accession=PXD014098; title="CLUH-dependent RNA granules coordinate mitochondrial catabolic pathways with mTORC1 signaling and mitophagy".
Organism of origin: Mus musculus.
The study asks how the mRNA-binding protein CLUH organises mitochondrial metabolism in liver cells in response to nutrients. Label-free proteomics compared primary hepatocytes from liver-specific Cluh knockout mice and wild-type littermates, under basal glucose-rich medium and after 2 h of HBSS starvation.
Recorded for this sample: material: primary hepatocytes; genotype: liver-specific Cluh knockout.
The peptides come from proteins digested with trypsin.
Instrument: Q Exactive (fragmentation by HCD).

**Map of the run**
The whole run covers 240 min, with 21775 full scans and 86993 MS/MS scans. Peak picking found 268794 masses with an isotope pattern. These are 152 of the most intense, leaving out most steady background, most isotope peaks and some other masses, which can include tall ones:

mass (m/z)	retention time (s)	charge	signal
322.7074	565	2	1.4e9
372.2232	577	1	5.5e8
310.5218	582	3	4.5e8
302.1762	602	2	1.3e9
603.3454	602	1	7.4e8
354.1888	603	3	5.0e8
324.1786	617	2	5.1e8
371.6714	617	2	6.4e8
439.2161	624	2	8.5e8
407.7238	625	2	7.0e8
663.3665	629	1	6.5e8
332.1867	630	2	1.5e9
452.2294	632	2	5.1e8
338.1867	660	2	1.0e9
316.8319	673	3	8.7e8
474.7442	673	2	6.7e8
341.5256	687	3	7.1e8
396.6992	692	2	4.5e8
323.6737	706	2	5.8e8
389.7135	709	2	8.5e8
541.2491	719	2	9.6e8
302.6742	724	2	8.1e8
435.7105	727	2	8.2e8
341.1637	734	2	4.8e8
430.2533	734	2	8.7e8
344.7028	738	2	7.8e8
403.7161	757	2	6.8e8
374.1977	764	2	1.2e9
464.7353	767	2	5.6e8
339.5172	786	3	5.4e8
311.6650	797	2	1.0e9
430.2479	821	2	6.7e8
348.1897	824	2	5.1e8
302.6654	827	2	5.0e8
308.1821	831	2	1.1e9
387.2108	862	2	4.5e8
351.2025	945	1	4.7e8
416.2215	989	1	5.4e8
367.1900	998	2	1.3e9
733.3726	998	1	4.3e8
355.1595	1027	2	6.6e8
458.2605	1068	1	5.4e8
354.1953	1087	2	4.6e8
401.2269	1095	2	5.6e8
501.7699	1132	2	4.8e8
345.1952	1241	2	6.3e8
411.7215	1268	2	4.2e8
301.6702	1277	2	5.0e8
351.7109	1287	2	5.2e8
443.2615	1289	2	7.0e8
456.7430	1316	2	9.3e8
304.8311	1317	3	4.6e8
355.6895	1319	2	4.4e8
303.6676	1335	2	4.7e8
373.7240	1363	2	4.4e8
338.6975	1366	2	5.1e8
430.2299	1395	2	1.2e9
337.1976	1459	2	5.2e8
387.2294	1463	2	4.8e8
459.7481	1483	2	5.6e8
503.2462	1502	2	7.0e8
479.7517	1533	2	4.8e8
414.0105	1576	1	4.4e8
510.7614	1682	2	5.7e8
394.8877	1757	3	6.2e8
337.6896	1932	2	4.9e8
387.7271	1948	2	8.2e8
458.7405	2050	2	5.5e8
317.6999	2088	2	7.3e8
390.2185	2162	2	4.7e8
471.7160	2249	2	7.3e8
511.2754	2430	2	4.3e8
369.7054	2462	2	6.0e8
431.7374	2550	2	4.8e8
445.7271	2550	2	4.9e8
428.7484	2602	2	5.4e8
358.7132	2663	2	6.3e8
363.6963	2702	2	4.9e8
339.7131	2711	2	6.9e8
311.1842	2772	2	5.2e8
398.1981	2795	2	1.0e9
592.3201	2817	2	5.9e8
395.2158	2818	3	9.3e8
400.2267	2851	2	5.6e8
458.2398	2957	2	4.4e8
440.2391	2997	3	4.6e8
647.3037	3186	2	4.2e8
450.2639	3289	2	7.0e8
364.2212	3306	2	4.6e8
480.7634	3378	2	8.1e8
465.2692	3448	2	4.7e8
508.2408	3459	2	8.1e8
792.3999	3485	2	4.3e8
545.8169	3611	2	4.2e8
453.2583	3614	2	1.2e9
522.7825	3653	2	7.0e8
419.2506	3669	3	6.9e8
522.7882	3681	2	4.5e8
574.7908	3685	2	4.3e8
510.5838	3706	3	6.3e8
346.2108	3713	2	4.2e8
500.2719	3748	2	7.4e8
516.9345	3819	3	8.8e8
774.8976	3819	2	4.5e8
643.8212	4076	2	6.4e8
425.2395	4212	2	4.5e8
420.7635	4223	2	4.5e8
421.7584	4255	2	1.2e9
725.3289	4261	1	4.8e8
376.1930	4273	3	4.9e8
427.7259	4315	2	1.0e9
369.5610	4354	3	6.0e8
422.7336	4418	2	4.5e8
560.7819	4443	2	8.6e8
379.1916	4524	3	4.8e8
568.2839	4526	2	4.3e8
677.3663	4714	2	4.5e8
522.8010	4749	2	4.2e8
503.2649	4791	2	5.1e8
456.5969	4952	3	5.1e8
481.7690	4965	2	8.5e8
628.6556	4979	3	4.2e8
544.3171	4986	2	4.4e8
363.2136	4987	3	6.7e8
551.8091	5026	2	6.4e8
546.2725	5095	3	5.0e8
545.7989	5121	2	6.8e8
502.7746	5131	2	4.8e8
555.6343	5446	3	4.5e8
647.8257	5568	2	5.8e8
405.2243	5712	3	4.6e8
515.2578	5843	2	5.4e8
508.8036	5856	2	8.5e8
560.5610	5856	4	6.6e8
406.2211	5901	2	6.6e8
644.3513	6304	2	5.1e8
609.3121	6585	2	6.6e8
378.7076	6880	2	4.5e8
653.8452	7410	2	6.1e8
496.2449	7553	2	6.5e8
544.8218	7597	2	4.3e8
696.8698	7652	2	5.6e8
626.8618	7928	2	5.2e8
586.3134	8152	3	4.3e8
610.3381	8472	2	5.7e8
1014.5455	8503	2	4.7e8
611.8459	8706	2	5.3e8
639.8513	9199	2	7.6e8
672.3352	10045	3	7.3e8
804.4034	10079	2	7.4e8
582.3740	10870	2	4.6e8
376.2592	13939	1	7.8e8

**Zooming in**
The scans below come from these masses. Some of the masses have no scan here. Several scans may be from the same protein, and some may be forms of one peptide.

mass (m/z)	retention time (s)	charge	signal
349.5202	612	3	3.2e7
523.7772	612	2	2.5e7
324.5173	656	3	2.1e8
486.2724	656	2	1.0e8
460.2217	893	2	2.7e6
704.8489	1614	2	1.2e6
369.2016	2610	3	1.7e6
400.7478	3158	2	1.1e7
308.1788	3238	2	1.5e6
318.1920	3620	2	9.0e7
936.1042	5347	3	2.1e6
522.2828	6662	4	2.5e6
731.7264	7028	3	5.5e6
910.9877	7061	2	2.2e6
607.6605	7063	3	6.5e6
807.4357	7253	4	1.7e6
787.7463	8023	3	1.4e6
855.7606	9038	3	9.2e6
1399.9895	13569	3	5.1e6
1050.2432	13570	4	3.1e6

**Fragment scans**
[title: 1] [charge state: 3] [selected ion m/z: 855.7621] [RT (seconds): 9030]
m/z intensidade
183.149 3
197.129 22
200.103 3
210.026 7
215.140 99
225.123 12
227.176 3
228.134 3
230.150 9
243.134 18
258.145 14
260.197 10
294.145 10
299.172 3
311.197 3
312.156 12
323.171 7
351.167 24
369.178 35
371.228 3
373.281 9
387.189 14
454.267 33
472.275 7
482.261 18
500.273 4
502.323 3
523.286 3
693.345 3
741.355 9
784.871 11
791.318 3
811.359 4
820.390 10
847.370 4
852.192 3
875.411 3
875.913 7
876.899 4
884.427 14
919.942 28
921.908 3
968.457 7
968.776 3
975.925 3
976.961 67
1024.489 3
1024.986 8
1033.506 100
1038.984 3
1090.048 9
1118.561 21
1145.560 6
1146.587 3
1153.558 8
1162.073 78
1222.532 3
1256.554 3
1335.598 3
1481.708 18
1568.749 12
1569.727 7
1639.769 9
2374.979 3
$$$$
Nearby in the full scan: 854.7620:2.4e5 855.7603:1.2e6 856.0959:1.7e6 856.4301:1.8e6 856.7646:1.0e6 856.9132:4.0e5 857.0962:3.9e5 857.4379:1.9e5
Matches: unknown

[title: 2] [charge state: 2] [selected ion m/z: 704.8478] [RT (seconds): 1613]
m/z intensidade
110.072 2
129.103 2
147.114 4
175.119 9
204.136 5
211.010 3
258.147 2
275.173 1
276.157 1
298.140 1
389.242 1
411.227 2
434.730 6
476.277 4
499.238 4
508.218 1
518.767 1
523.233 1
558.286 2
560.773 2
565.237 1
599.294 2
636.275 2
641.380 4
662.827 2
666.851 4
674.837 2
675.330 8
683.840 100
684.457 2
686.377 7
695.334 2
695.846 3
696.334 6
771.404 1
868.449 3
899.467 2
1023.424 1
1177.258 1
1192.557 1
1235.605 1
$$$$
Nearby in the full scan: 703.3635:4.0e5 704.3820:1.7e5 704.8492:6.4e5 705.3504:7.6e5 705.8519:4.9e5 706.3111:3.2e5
Matches: unknown

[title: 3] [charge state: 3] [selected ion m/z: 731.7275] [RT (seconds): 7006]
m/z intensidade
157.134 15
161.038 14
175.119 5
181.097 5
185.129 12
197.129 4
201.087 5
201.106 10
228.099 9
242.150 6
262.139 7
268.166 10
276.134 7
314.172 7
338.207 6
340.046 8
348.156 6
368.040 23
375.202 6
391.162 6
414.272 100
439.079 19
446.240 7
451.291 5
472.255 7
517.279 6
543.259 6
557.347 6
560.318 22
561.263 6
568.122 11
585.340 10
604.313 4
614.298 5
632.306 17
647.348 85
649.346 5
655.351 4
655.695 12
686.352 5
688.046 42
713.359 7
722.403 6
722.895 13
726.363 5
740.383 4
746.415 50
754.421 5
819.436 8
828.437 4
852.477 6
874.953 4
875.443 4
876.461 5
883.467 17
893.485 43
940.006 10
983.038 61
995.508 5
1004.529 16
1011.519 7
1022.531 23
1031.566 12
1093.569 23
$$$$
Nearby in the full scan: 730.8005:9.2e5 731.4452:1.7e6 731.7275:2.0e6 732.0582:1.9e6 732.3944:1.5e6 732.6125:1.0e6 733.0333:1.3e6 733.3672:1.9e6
Matches:
1. ALELQGVRAAEAGDLHTALEK via the M+1 peak (confidence 55%)
Labelled peaks: 157.134 (a2), 185.129 (b2), 314.172 (b3), 819.436 (y16++), 874.953 (y17-NH3++), 883.467 (y17++), 940.006 (y18++), 1004.529 (y19++)

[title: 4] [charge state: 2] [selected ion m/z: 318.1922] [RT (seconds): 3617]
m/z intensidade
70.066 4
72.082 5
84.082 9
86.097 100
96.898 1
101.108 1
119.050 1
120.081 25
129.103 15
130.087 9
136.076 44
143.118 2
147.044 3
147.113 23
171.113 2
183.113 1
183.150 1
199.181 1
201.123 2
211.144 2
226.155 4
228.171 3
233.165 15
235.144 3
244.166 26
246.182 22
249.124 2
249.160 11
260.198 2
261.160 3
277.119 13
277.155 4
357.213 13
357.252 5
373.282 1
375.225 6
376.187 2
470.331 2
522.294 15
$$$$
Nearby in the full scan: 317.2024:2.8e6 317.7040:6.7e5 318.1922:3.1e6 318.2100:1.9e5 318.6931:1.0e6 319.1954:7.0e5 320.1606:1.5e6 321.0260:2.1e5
Matches: unassigned

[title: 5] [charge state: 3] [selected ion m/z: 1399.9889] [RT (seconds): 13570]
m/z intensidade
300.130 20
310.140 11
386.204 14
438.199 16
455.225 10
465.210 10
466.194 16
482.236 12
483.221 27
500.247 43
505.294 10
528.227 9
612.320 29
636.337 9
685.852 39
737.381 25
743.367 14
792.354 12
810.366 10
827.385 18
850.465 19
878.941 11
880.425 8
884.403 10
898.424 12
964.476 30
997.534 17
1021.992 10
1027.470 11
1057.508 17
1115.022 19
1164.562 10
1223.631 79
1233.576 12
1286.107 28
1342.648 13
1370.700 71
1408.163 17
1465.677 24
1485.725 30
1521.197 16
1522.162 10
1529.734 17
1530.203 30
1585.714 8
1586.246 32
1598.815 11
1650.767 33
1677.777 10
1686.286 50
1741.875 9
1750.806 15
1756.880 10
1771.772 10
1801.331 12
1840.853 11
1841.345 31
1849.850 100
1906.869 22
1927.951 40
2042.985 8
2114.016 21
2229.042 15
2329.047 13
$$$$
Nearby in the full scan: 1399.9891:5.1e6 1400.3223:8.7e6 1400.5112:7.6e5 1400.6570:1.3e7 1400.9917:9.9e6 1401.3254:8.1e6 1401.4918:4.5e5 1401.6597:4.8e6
Matches:
1. SLGQNPTEAELQDMINEVDADGNGTIDFPEFLTMMARK (confidence 99%)
Labelled peaks: 300.130 (internal GQN), 386.204 (b4), 482.236 (b5-H2O), 483.221 (b5-NH3), 500.247 (b5), 505.294 (y4), 528.227 (internal PTEAE), 612.320 (y10++), 636.337 (y5), 685.852 (y11++), 737.381 (y6), 743.367 (y12++), 810.366 (b8-NH3), 827.385 (b8), 850.465 (y7), 878.941 (y15++), 880.425 (b9-H2O), 898.424 (b9), 964.476 (y17++), 997.534 (y8), 1021.992 (y18++), 1027.470 (b10), 1057.508 (y19++), 1115.022 (y20++), 1164.562 (y21++), 1223.631 (y10), 1286.107 (y23++), 1342.648 (y24++), 1370.700 (y11), 1408.163 (y25++), 1465.677 (y26++), 1485.725 (y12), 1521.197 (y27-NH3++), 1586.246 (y28++), 1598.815 (y13), 1650.767 (y29++), 1677.777 (y30-NH3++), 1686.286 (y30++), 1750.806 (y31++), 1756.880 (y15), 1801.331 (y32++), 1840.853 (y33-H2O++), 1841.345 (y33-NH3++), 1849.850 (y33++), 1906.869 (y34++), 1927.951 (y17), 2042.985 (y18), 2114.016 (y19), 2229.042 (y20)

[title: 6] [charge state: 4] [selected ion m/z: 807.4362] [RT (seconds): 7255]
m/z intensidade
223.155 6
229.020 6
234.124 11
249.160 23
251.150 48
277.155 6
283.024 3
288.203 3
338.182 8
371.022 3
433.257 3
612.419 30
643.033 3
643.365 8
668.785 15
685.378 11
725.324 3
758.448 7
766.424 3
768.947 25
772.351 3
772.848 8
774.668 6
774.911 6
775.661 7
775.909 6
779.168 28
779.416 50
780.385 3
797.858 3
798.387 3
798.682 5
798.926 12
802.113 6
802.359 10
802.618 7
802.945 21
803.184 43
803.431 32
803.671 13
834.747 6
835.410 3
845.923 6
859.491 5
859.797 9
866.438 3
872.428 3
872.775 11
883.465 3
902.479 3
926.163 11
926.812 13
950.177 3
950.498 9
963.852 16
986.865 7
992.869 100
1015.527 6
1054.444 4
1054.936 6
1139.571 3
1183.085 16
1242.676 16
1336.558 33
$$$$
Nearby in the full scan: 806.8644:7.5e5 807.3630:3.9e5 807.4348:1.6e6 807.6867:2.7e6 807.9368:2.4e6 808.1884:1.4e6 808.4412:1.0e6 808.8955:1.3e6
Matches: not identified

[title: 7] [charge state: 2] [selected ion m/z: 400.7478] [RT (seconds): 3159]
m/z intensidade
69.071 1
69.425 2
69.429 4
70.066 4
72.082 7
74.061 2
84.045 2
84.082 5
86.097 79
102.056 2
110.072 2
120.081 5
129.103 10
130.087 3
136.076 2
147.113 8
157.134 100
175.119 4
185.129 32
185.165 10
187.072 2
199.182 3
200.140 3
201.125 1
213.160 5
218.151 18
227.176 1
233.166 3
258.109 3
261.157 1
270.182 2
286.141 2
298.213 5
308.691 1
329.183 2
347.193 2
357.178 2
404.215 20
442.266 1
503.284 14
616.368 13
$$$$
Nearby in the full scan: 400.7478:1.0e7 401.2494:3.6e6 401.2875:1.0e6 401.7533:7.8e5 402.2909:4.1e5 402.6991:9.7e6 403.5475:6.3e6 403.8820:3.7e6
Matches:
1. LAVLGEAK (confidence 50%)
2. LALVGEAK (confidence 30%)
Labelled peaks, taking the likeliest candidate: 72.082 (immonium V), 84.045 (immonium E-H2O), 84.082 (immonium K-NH3), 86.097 (immonium L/I), 102.056 (immonium E), 129.103 (y1-H2O), 130.087 (y1-NH3), 147.113 (y1), 157.134 (a2), 185.129 (b2), 185.165 (internal VL-CO), 187.072 (internal GE), 200.140 (y2-H2O), 201.125 (y2-NH3), 213.160 (internal VL), 218.151 (y2), 258.109 (internal GEA), 270.182 (internal VLG), 308.691 (y6++), 329.183 (y3-H2O), 347.193 (y3), 404.215 (y4), 616.368 (y6)

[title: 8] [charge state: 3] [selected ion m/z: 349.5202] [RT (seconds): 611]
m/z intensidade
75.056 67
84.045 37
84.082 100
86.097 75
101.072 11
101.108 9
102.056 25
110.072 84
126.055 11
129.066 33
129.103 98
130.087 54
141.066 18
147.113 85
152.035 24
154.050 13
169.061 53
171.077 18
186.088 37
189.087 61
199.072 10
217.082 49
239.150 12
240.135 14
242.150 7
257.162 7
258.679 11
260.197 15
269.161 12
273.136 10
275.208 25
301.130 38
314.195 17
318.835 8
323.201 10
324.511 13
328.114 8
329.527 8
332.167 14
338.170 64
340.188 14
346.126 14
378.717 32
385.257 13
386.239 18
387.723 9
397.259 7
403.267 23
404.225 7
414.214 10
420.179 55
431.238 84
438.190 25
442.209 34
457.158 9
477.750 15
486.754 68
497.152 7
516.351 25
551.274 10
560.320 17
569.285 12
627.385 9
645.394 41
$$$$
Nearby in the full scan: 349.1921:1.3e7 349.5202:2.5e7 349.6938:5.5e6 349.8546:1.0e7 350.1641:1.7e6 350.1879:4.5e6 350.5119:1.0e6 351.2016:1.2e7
Matches:
1. GQSEEIQKK (confidence 99%)
Labelled peaks: 84.045 (immonium E-H2O), 84.082 (immonium K-NH3), 86.097 (immonium L/I), 101.072 (immonium Q), 101.108 (immonium K), 102.056 (immonium E), 129.103 (y1-H2O), 130.087 (y1-NH3), 147.113 (y1), 169.061 (b2-NH3), 186.088 (b2), 258.679 (y4++), 275.208 (y2), 314.195 (y5-H2O++), 323.201 (y5++), 328.114 (internal SEE-H2O), 346.126 (internal SEE), 378.717 (y6-H2O++), 385.257 (y3-H2O), 386.239 (y3-NH3), 387.723 (y6++), 403.267 (y3), 431.238 (y7++), 442.209 (b8-NH3++), 486.754 (y8-NH3++), 516.351 (y4), 627.385 (y5-H2O), 645.394 (y5)

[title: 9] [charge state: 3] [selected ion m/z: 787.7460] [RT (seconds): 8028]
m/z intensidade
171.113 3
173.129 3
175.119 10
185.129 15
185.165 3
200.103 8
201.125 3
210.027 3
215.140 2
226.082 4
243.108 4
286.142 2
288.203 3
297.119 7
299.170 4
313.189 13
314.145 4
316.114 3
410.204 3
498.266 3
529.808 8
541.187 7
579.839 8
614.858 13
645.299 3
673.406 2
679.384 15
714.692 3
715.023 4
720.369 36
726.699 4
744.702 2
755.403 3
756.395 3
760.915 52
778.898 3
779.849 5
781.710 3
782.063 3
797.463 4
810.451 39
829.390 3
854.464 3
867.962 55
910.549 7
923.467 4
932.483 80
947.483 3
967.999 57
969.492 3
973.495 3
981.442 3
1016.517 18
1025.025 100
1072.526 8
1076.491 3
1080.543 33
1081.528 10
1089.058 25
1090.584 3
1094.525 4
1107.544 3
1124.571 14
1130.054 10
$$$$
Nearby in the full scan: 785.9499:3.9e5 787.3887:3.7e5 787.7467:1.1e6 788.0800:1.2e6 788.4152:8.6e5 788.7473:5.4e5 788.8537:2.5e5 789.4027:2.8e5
Matches:
1. LAQNAEDVYEAVRTQSQLAVR (confidence 99%)
Labelled peaks: 171.113 (internal AV), 175.119 (y1), 185.129 (b2), 200.103 (internal AQ), 243.108 (internal QN), 313.189 (b3), 314.145 (internal AQN), 316.114 (internal AED), 410.204 (b4-NH3), 498.266 (b5), 529.808 (y9++), 614.858 (y11++), 673.406 (y6), 679.384 (y12++), 760.915 (y13++), 782.063 (prec-NH3+++), 810.451 (y14++), 867.962 (y15++), 932.483 (y16++), 967.999 (y17++), 1016.517 (y18-NH3++), 1025.025 (y18++), 1080.543 (y19-NH3++), 1089.058 (y19++), 1124.571 (y20++)

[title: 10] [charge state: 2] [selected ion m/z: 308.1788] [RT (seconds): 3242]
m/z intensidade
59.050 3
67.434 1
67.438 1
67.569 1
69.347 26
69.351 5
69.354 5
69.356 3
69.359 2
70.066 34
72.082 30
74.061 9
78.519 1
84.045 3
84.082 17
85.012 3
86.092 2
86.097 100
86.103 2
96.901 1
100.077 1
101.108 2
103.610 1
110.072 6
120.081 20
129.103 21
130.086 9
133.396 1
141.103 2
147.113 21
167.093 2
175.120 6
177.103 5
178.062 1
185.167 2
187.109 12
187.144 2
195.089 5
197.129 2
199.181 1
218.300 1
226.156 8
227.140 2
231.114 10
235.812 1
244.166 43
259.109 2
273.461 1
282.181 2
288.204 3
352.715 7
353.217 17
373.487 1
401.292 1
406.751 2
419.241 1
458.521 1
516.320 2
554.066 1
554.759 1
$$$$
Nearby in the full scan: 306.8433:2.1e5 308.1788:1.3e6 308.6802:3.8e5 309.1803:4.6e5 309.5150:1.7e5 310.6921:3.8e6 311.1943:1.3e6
Matches: unknown

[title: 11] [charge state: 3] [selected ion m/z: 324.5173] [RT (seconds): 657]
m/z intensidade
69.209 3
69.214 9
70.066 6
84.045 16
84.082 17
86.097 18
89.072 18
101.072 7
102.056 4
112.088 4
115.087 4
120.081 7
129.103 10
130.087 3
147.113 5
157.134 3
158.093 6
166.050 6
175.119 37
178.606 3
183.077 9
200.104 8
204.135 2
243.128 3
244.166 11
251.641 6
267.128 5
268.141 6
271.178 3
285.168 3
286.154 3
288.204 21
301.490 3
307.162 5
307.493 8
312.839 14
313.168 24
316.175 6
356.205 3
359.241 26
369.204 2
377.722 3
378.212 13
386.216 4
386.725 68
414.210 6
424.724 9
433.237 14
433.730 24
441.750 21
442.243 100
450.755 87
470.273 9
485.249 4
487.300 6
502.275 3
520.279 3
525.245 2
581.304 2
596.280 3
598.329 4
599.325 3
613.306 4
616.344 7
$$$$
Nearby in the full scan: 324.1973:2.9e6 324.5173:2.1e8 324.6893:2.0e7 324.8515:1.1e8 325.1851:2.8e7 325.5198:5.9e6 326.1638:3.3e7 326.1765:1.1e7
Matches:
1. AQREQAIR (confidence 99%)
Labelled peaks: 84.045 (immonium E-H2O), 86.097 (immonium L/I), 101.072 (immonium Q), 102.056 (immonium E), 112.088 (immonium R-NH3), 158.093 (y1-NH3), 175.119 (y1), 178.606 (b3++), 183.077 (b2-NH3), 200.104 (b2), 243.128 (b4++), 271.178 (y2-NH3), 285.168 (internal QR), 288.204 (y2), 356.205 (b3), 359.241 (y3), 377.722 (y6-H2O++), 378.212 (y6-NH3++), 386.725 (y6++), 414.210 (internal QRE), 441.750 (y7-H2O++), 442.243 (y7-NH3++), 450.755 (y7++), 470.273 (y4-NH3), 485.249 (b4), 487.300 (y4), 596.280 (b5-NH3), 598.329 (y5-H2O), 613.306 (b5), 616.344 (y5)

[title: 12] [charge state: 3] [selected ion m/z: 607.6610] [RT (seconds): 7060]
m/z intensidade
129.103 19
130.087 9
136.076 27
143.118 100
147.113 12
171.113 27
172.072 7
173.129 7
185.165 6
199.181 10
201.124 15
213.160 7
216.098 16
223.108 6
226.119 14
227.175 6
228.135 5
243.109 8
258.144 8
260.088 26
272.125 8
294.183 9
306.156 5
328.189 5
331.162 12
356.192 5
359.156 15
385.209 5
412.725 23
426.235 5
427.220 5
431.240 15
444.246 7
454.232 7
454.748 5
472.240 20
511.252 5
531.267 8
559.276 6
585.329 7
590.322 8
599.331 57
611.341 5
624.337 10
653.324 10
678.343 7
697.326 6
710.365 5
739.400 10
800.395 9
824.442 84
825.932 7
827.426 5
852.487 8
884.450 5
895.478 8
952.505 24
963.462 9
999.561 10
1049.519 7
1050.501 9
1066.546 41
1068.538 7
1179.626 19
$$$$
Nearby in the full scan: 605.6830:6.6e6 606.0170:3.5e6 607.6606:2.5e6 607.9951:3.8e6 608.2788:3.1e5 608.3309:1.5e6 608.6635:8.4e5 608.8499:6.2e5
Matches:
1. GLSGDVLINGAPQPAHFK (confidence 99%)
Labelled peaks: 129.103 (y1-H2O), 130.087 (y1-NH3), 143.118 (a2), 147.113 (y1), 171.113 (b2), 172.072 (internal NG), 173.129 (internal LS-CO), 185.165 (internal VL-CO), 199.181 (internal LI-CO), 201.124 (internal LS), 213.160 (internal VL), 226.119 (internal PQ), 227.175 (internal LI), 228.135 (internal IN), 243.109 (internal NGA), 258.144 (b3), 260.088 (internal SGD), 272.125 (internal GDV), 294.183 (y2), 306.156 (internal PAH), 328.189 (internal DVL), 356.192 (internal INGA), 359.156 (internal SGDV), 385.209 (internal GDVL), 412.725 (y7++), 431.240 (y3), 511.252 (b6-H2O), 531.267 (internal PQPAH), 590.322 (y11++), 599.331 (y5), 624.337 (b7-H2O), 710.365 (y6-NH3), 824.442 (y7), 825.932 (y16++), 895.478 (y8), 952.505 (y9), 1049.519 (y10-NH3), 1066.546 (y10), 1179.626 (y11)

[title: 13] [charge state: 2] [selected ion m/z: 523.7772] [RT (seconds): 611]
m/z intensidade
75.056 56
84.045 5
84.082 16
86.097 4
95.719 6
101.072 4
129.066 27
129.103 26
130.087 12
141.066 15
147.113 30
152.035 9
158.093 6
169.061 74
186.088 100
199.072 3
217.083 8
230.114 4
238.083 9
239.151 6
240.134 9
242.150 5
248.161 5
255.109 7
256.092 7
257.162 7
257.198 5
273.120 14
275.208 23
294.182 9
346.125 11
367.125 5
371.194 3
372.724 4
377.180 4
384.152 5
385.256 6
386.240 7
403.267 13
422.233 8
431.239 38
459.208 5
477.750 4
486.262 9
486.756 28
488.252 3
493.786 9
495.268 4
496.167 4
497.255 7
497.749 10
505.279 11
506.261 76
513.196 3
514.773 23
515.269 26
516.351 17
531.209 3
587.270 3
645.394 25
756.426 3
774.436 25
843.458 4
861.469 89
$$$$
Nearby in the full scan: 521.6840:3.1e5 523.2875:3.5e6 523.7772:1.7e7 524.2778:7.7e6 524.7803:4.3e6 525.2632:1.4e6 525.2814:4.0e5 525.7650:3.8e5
Same neutral mass as scan 8, in a different charge state and at about the same time. The peaks in common include that scan's b2, y1, y2, y3, y4, y5 and y7++.
Matches:
1. GQSEEIQKK (confidence 99%)
Labelled peaks: 84.045 (immonium E-H2O), 84.082 (immonium K-NH3), 86.097 (immonium L/I), 101.072 (immonium Q), 129.103 (y1-H2O), 130.087 (y1-NH3), 147.113 (y1), 158.093 (a2), 169.061 (b2-NH3), 186.088 (b2), 199.072 (internal SE-H2O), 217.083 (internal SE), 242.150 (internal IQ), 255.109 (b3-H2O), 256.092 (b3-NH3), 257.162 (internal QK), 257.198 (y2-H2O), 273.120 (b3), 275.208 (y2), 346.125 (internal SEE), 371.194 (internal EIQ), 384.152 (b4-H2O), 385.256 (y3-H2O), 386.240 (y3-NH3), 403.267 (y3), 422.233 (y7-H2O++), 431.239 (y7++), 459.208 (internal SEEI), 486.262 (y8-H2O++), 486.756 (y8-NH3++), 495.268 (y8++), 513.196 (b5-H2O), 514.773 (prec-H2O++), 515.269 (prec-NH3++), 516.351 (y4), 531.209 (b5), 645.394 (y5), 756.426 (y6-H2O), 774.436 (y6), 843.458 (y7-H2O), 861.469 (y7)

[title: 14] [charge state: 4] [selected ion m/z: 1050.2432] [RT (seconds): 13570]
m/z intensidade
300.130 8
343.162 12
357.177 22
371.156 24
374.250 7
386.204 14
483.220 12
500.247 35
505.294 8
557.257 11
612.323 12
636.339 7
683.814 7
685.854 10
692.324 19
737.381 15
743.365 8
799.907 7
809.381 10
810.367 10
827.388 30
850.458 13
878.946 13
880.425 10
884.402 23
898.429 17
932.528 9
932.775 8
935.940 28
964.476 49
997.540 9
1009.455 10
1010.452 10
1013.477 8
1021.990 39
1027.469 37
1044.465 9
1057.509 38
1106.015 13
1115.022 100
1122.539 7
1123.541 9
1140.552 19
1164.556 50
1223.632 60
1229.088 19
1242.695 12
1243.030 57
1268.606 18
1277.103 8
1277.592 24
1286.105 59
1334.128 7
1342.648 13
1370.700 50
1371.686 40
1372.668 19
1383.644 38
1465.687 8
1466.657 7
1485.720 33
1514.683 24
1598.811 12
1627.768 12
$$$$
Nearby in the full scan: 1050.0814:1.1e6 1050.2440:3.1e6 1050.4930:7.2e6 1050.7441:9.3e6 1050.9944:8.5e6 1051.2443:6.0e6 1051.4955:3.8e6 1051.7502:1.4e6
The same neutral mass as scan 5, in a different charge state and at about the same time. The peaks in common include scan 5's y17++, y18++, y19++, y20++, y21++, y23++, y24++ and y26++.
Matches:
1. SLGQNPTEAELQDMINEVDADGNGTIDFPEFLTMMARK (confidence 99%)
Labelled peaks: 300.130 (internal GQN), 343.162 (internal NEV), 357.177 (internal LQD), 374.250 (y3), 386.204 (b4), 483.220 (b5-NH3), 500.247 (b5), 505.294 (y4), 612.323 (y10++), 636.339 (y5), 685.854 (y11++), 737.381 (y6), 743.365 (y12++), 799.907 (y13++), 809.381 (b8-H2O), 810.367 (b8-NH3), 827.388 (b8), 850.458 (y7), 878.946 (y15++), 880.425 (b9-H2O), 898.429 (b9), 964.476 (y17++), 997.540 (y8), 1009.455 (b10-H2O), 1010.452 (b10-NH3), 1013.477 (y18-NH3++), 1021.990 (y18++), 1027.469 (b10), 1057.509 (y19++), 1106.015 (y20-H2O++), 1115.022 (y20++), 1122.539 (b11-H2O), 1123.541 (b11-NH3), 1140.552 (b11), 1164.556 (y21++), 1223.632 (y10), 1229.088 (y22++), 1268.606 (b12), 1277.103 (y23-H2O++), 1277.592 (y23-NH3++), 1286.105 (y23++), 1334.128 (y24-NH3++), 1342.648 (y24++), 1370.700 (y11), 1383.644 (b13), 1465.687 (y26++), 1485.720 (y12), 1514.683 (b14), 1598.811 (y13), 1627.768 (b15)

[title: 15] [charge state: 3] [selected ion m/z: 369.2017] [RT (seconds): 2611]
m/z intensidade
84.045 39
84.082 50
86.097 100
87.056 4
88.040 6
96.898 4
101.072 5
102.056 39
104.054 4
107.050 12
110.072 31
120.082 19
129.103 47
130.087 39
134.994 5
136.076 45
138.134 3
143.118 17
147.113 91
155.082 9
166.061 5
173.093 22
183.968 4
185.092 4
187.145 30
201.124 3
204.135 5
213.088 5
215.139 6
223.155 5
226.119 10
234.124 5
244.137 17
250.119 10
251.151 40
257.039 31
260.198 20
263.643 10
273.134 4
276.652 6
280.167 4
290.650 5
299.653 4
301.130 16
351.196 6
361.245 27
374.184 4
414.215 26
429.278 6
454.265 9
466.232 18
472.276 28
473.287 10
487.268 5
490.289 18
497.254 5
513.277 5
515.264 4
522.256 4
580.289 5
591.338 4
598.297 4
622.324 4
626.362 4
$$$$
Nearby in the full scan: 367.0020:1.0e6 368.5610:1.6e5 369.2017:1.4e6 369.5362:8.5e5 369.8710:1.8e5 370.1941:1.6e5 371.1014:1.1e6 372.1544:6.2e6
Matches:
1. LHYTTETIK (confidence 99%)
Labelled peaks: 84.045 (immonium E-H2O), 84.082 (immonium K-NH3), 86.097 (immonium L/I), 102.056 (immonium E), 110.072 (immonium H), 129.103 (y1-H2O), 130.087 (y1-NH3), 136.076 (immonium Y), 147.113 (y1), 187.145 (internal TI-CO), 215.139 (internal TI), 223.155 (a2), 251.151 (b2), 260.198 (y2), 273.134 (internal HY-CO), 299.653 (b5-H2O++), 301.130 (internal HY), 361.245 (y3), 414.215 (b3), 472.276 (y4-H2O), 487.268 (a4), 490.289 (y4), 497.254 (b4-H2O), 515.264 (b4), 591.338 (y5), 598.297 (b5-H2O)

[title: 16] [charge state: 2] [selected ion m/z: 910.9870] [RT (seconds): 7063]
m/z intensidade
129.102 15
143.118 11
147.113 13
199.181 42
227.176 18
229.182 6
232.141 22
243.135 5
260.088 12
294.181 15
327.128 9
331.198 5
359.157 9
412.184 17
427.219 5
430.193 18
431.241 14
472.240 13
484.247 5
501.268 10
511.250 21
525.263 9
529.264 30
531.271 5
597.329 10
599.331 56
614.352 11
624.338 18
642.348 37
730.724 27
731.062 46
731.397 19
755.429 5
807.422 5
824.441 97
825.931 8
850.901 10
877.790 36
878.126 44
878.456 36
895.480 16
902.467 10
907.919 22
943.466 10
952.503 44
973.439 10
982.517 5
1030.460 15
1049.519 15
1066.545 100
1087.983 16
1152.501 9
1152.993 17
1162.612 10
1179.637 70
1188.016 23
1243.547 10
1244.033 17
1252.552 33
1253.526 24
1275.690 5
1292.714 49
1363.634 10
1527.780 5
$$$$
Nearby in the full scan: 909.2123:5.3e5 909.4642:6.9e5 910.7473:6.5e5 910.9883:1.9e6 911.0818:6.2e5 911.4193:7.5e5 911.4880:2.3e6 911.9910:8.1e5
The same neutral mass as scan 12, at another charge and at about the same time. The peaks in common include that scan's y3, y5, y7, y8, y9, y10, y11 and y16++.
Matches:
1. GLSGDVLINGAPQPAHFK (confidence 99%)
Labelled peaks: 129.102 (y1-H2O), 143.118 (a2), 147.113 (y1), 199.181 (internal LI-CO), 227.176 (internal LI), 260.088 (internal SGD), 294.181 (y2), 359.157 (internal SGDV), 412.184 (b5-H2O), 430.193 (b5), 431.241 (y3), 501.268 (a6), 511.250 (b6-H2O), 525.263 (y10-NH3++), 529.264 (b6), 531.271 (internal PQPAH), 599.331 (y5), 614.352 (a7), 624.338 (b7-H2O), 642.348 (b7), 755.429 (b8), 807.422 (y7-NH3), 824.441 (y7), 825.931 (y16++), 878.456 (y8-NH3), 895.480 (y8), 902.467 (prec-NH3++), 952.503 (y9), 1049.519 (y10-NH3), 1066.545 (y10), 1162.612 (y11-NH3), 1179.637 (y11), 1275.690 (y12-NH3), 1292.714 (y12), 1527.780 (b16)

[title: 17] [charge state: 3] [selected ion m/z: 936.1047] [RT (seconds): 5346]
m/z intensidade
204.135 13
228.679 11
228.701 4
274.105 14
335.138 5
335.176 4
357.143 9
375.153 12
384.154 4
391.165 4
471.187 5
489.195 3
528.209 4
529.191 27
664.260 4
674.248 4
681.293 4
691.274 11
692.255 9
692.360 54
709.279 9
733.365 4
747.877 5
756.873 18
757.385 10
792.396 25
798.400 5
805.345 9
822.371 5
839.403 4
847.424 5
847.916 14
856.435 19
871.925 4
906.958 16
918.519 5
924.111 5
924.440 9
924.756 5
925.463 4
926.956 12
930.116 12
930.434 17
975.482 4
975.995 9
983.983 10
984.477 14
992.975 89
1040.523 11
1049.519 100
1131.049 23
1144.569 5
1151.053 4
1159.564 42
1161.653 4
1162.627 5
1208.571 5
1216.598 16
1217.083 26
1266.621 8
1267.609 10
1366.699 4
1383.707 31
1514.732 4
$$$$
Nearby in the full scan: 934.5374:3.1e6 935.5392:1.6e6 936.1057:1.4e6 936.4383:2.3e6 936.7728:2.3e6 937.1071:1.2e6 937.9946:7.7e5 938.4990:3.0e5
Matches:
1. SGETNGYLDGTQAEPAAGPRTPETAMGK (confidence 99%)
Labelled peaks: 204.135 (y2), 274.105 (b3), 335.138 (internal NGY), 335.176 (y3), 357.143 (b4-H2O), 375.153 (b4), 471.187 (b5-H2O), 489.195 (b5), 528.209 (b6-H2O), 529.191 (b6-NH3), 691.274 (b7-H2O), 692.255 (b7-NH3), 692.360 (y14++), 709.279 (b7), 733.365 (y7), 747.877 (y15-H2O++), 756.873 (y15++), 792.396 (y16++), 805.345 (b8-NH3), 822.371 (b8), 847.424 (y17-H2O++), 847.916 (y17-NH3++), 856.435 (y17++), 906.958 (y18++), 926.956 (y19-NH3++), 930.116 (prec-H2O+++), 930.434 (prec-NH3+++), 983.983 (y20-H2O++), 984.477 (y20-NH3++), 992.975 (y20++), 1040.523 (y21-H2O++), 1049.519 (y21++), 1131.049 (y22++), 1144.569 (y11), 1151.053 (y23-NH3++), 1159.564 (y23++), 1216.598 (y24++), 1366.699 (y14-NH3), 1383.707 (y14)

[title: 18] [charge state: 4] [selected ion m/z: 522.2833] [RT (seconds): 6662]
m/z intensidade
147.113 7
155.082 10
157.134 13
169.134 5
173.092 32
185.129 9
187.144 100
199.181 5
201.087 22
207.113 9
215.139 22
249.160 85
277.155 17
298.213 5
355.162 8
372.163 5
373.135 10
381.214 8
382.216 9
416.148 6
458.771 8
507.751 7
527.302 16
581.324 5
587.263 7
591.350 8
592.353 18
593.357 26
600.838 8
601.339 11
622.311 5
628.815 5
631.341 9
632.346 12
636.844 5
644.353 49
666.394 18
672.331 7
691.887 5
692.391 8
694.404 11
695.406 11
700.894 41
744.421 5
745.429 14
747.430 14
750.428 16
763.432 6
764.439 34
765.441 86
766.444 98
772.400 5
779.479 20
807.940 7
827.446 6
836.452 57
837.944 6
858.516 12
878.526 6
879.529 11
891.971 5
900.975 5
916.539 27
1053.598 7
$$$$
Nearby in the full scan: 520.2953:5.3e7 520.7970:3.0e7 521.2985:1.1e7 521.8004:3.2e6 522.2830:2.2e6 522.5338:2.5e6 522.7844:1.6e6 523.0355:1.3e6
Matches:
1. TLAEGDVLSFHHITYRVK (confidence 99%)
Labelled peaks: 147.113 (y1), 187.144 (a2), 215.139 (b2), 373.135 (internal AEGD), 458.771 (y7++), 527.302 (y8++), 587.263 (b6), 600.838 (y9++), 601.339 (y9++ isotope), 644.353 (y10++), 666.394 (y5), 691.887 (y11-H2O++), 692.391 (y11-H2O++ isotope), 700.894 (y11++), 750.428 (y12++), 779.479 (y6), 807.940 (y13++), 827.446 (y14-H2O++), 836.452 (y14++), 891.971 (y15-H2O++), 900.975 (y15++), 916.539 (y7), 1053.598 (y8)

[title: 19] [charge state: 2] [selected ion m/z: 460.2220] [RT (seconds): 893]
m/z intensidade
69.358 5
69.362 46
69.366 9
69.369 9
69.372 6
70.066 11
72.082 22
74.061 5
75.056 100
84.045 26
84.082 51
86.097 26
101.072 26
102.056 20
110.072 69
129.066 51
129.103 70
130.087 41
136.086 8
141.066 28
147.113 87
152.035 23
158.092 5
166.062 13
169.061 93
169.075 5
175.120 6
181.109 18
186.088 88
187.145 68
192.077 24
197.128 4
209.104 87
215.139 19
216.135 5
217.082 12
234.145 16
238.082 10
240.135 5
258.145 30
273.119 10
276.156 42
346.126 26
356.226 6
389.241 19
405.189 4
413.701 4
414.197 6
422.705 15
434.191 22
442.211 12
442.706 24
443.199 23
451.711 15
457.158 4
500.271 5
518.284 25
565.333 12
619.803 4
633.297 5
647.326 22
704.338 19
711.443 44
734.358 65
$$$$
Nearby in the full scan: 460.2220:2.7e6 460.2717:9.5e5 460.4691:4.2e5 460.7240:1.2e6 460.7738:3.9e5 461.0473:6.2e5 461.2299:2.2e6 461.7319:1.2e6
Compared with scan 8, the neutral mass is about 127.11 Da lighter. The peaks in common include scan 8's b2 and y1. Moved by the same mass: scan 8's y3 to 276.156 (y2 here), y4 to 389.241 (y3 here), y5 to 518.284 (y4 here).
Matches:
1. GQSEEIQ[Deamidated]K (confidence 99%)
Labelled peaks: 84.045 (immonium E-H2O), 84.082 (immonium K-NH3), 86.097 (immonium L/I), 101.072 (immonium Q), 102.056 (immonium E), 129.103 (y1-H2O), 130.087 (y1-NH3), 147.113 (y1), 158.092 (a2), 169.061 (b2-NH3), 186.088 (b2), 258.145 (y2-H2O), 273.119 (b3), 276.156 (y2), 346.126 (internal SEE), 389.241 (y3), 422.705 (y7-H2O++), 451.711 (prec-NH3++), 500.271 (y4-H2O), 518.284 (y4), 647.326 (y5), 734.358 (y6)

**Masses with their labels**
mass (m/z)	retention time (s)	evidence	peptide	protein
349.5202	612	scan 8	GQSEEIQKK	Rpl24
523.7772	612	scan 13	GQSEEIQKK	Rpl24
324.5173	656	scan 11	AQREQAIR	Rpl24
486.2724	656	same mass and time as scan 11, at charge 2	AQREQAIR	Rpl24
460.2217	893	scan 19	GQSEEIQ[Deamidated]K	Rpl24
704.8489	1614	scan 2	unknown	-
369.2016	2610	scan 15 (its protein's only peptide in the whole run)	LHYTTETIK	C1ra (or a close relative) (rests on one peptide)
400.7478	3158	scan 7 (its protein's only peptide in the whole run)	LAVLGEAK (uncertain)	Ndst2, if the peptide is right (rests on one peptide)
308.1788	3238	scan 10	unknown	-
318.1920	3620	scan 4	unknown	-
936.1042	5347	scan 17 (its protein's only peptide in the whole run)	SGETNGYLDGTQAEPAAGPRTPETAMGK	Slc1a4 (rests on one peptide)
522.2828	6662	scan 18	TLAEGDVLSFHHITYRVK	Abcg2
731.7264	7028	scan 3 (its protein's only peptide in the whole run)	ALELQGVRAAEAGDLHTALEK via the M+1 peak (uncertain)	Ttc36, if the peptide is right (rests on one peptide)
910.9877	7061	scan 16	GLSGDVLINGAPQPAHFK	Abcg2
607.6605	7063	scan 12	GLSGDVLINGAPQPAHFK	Abcg2
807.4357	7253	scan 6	unknown	-
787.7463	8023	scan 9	LAQNAEDVYEAVRTQSQLAVR	Htra2
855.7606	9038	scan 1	unknown	-
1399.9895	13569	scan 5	SLGQNPTEAELQDMINEVDADGNGTIDFPEFLTMMARK	Calm1
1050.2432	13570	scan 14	SLGQNPTEAELQDMINEVDADGNGTIDFPEFLTMMARK	Calm1

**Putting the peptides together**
- Scans 8, 11, 13 and 19: 3 peptides of Large ribosomal subunit protein eL24 (Rpl24, Q8BP67). These scans cover residues 62-70 and 103-110 of its 157 residues.
- Scans 12, 16 and 18: 2 peptides of Broad substrate specificity ATP-binding cassette transporter ABCG2 (Abcg2, Q7TMS5). These scans cover residues 30-47 and 100-117 of its 657 residues.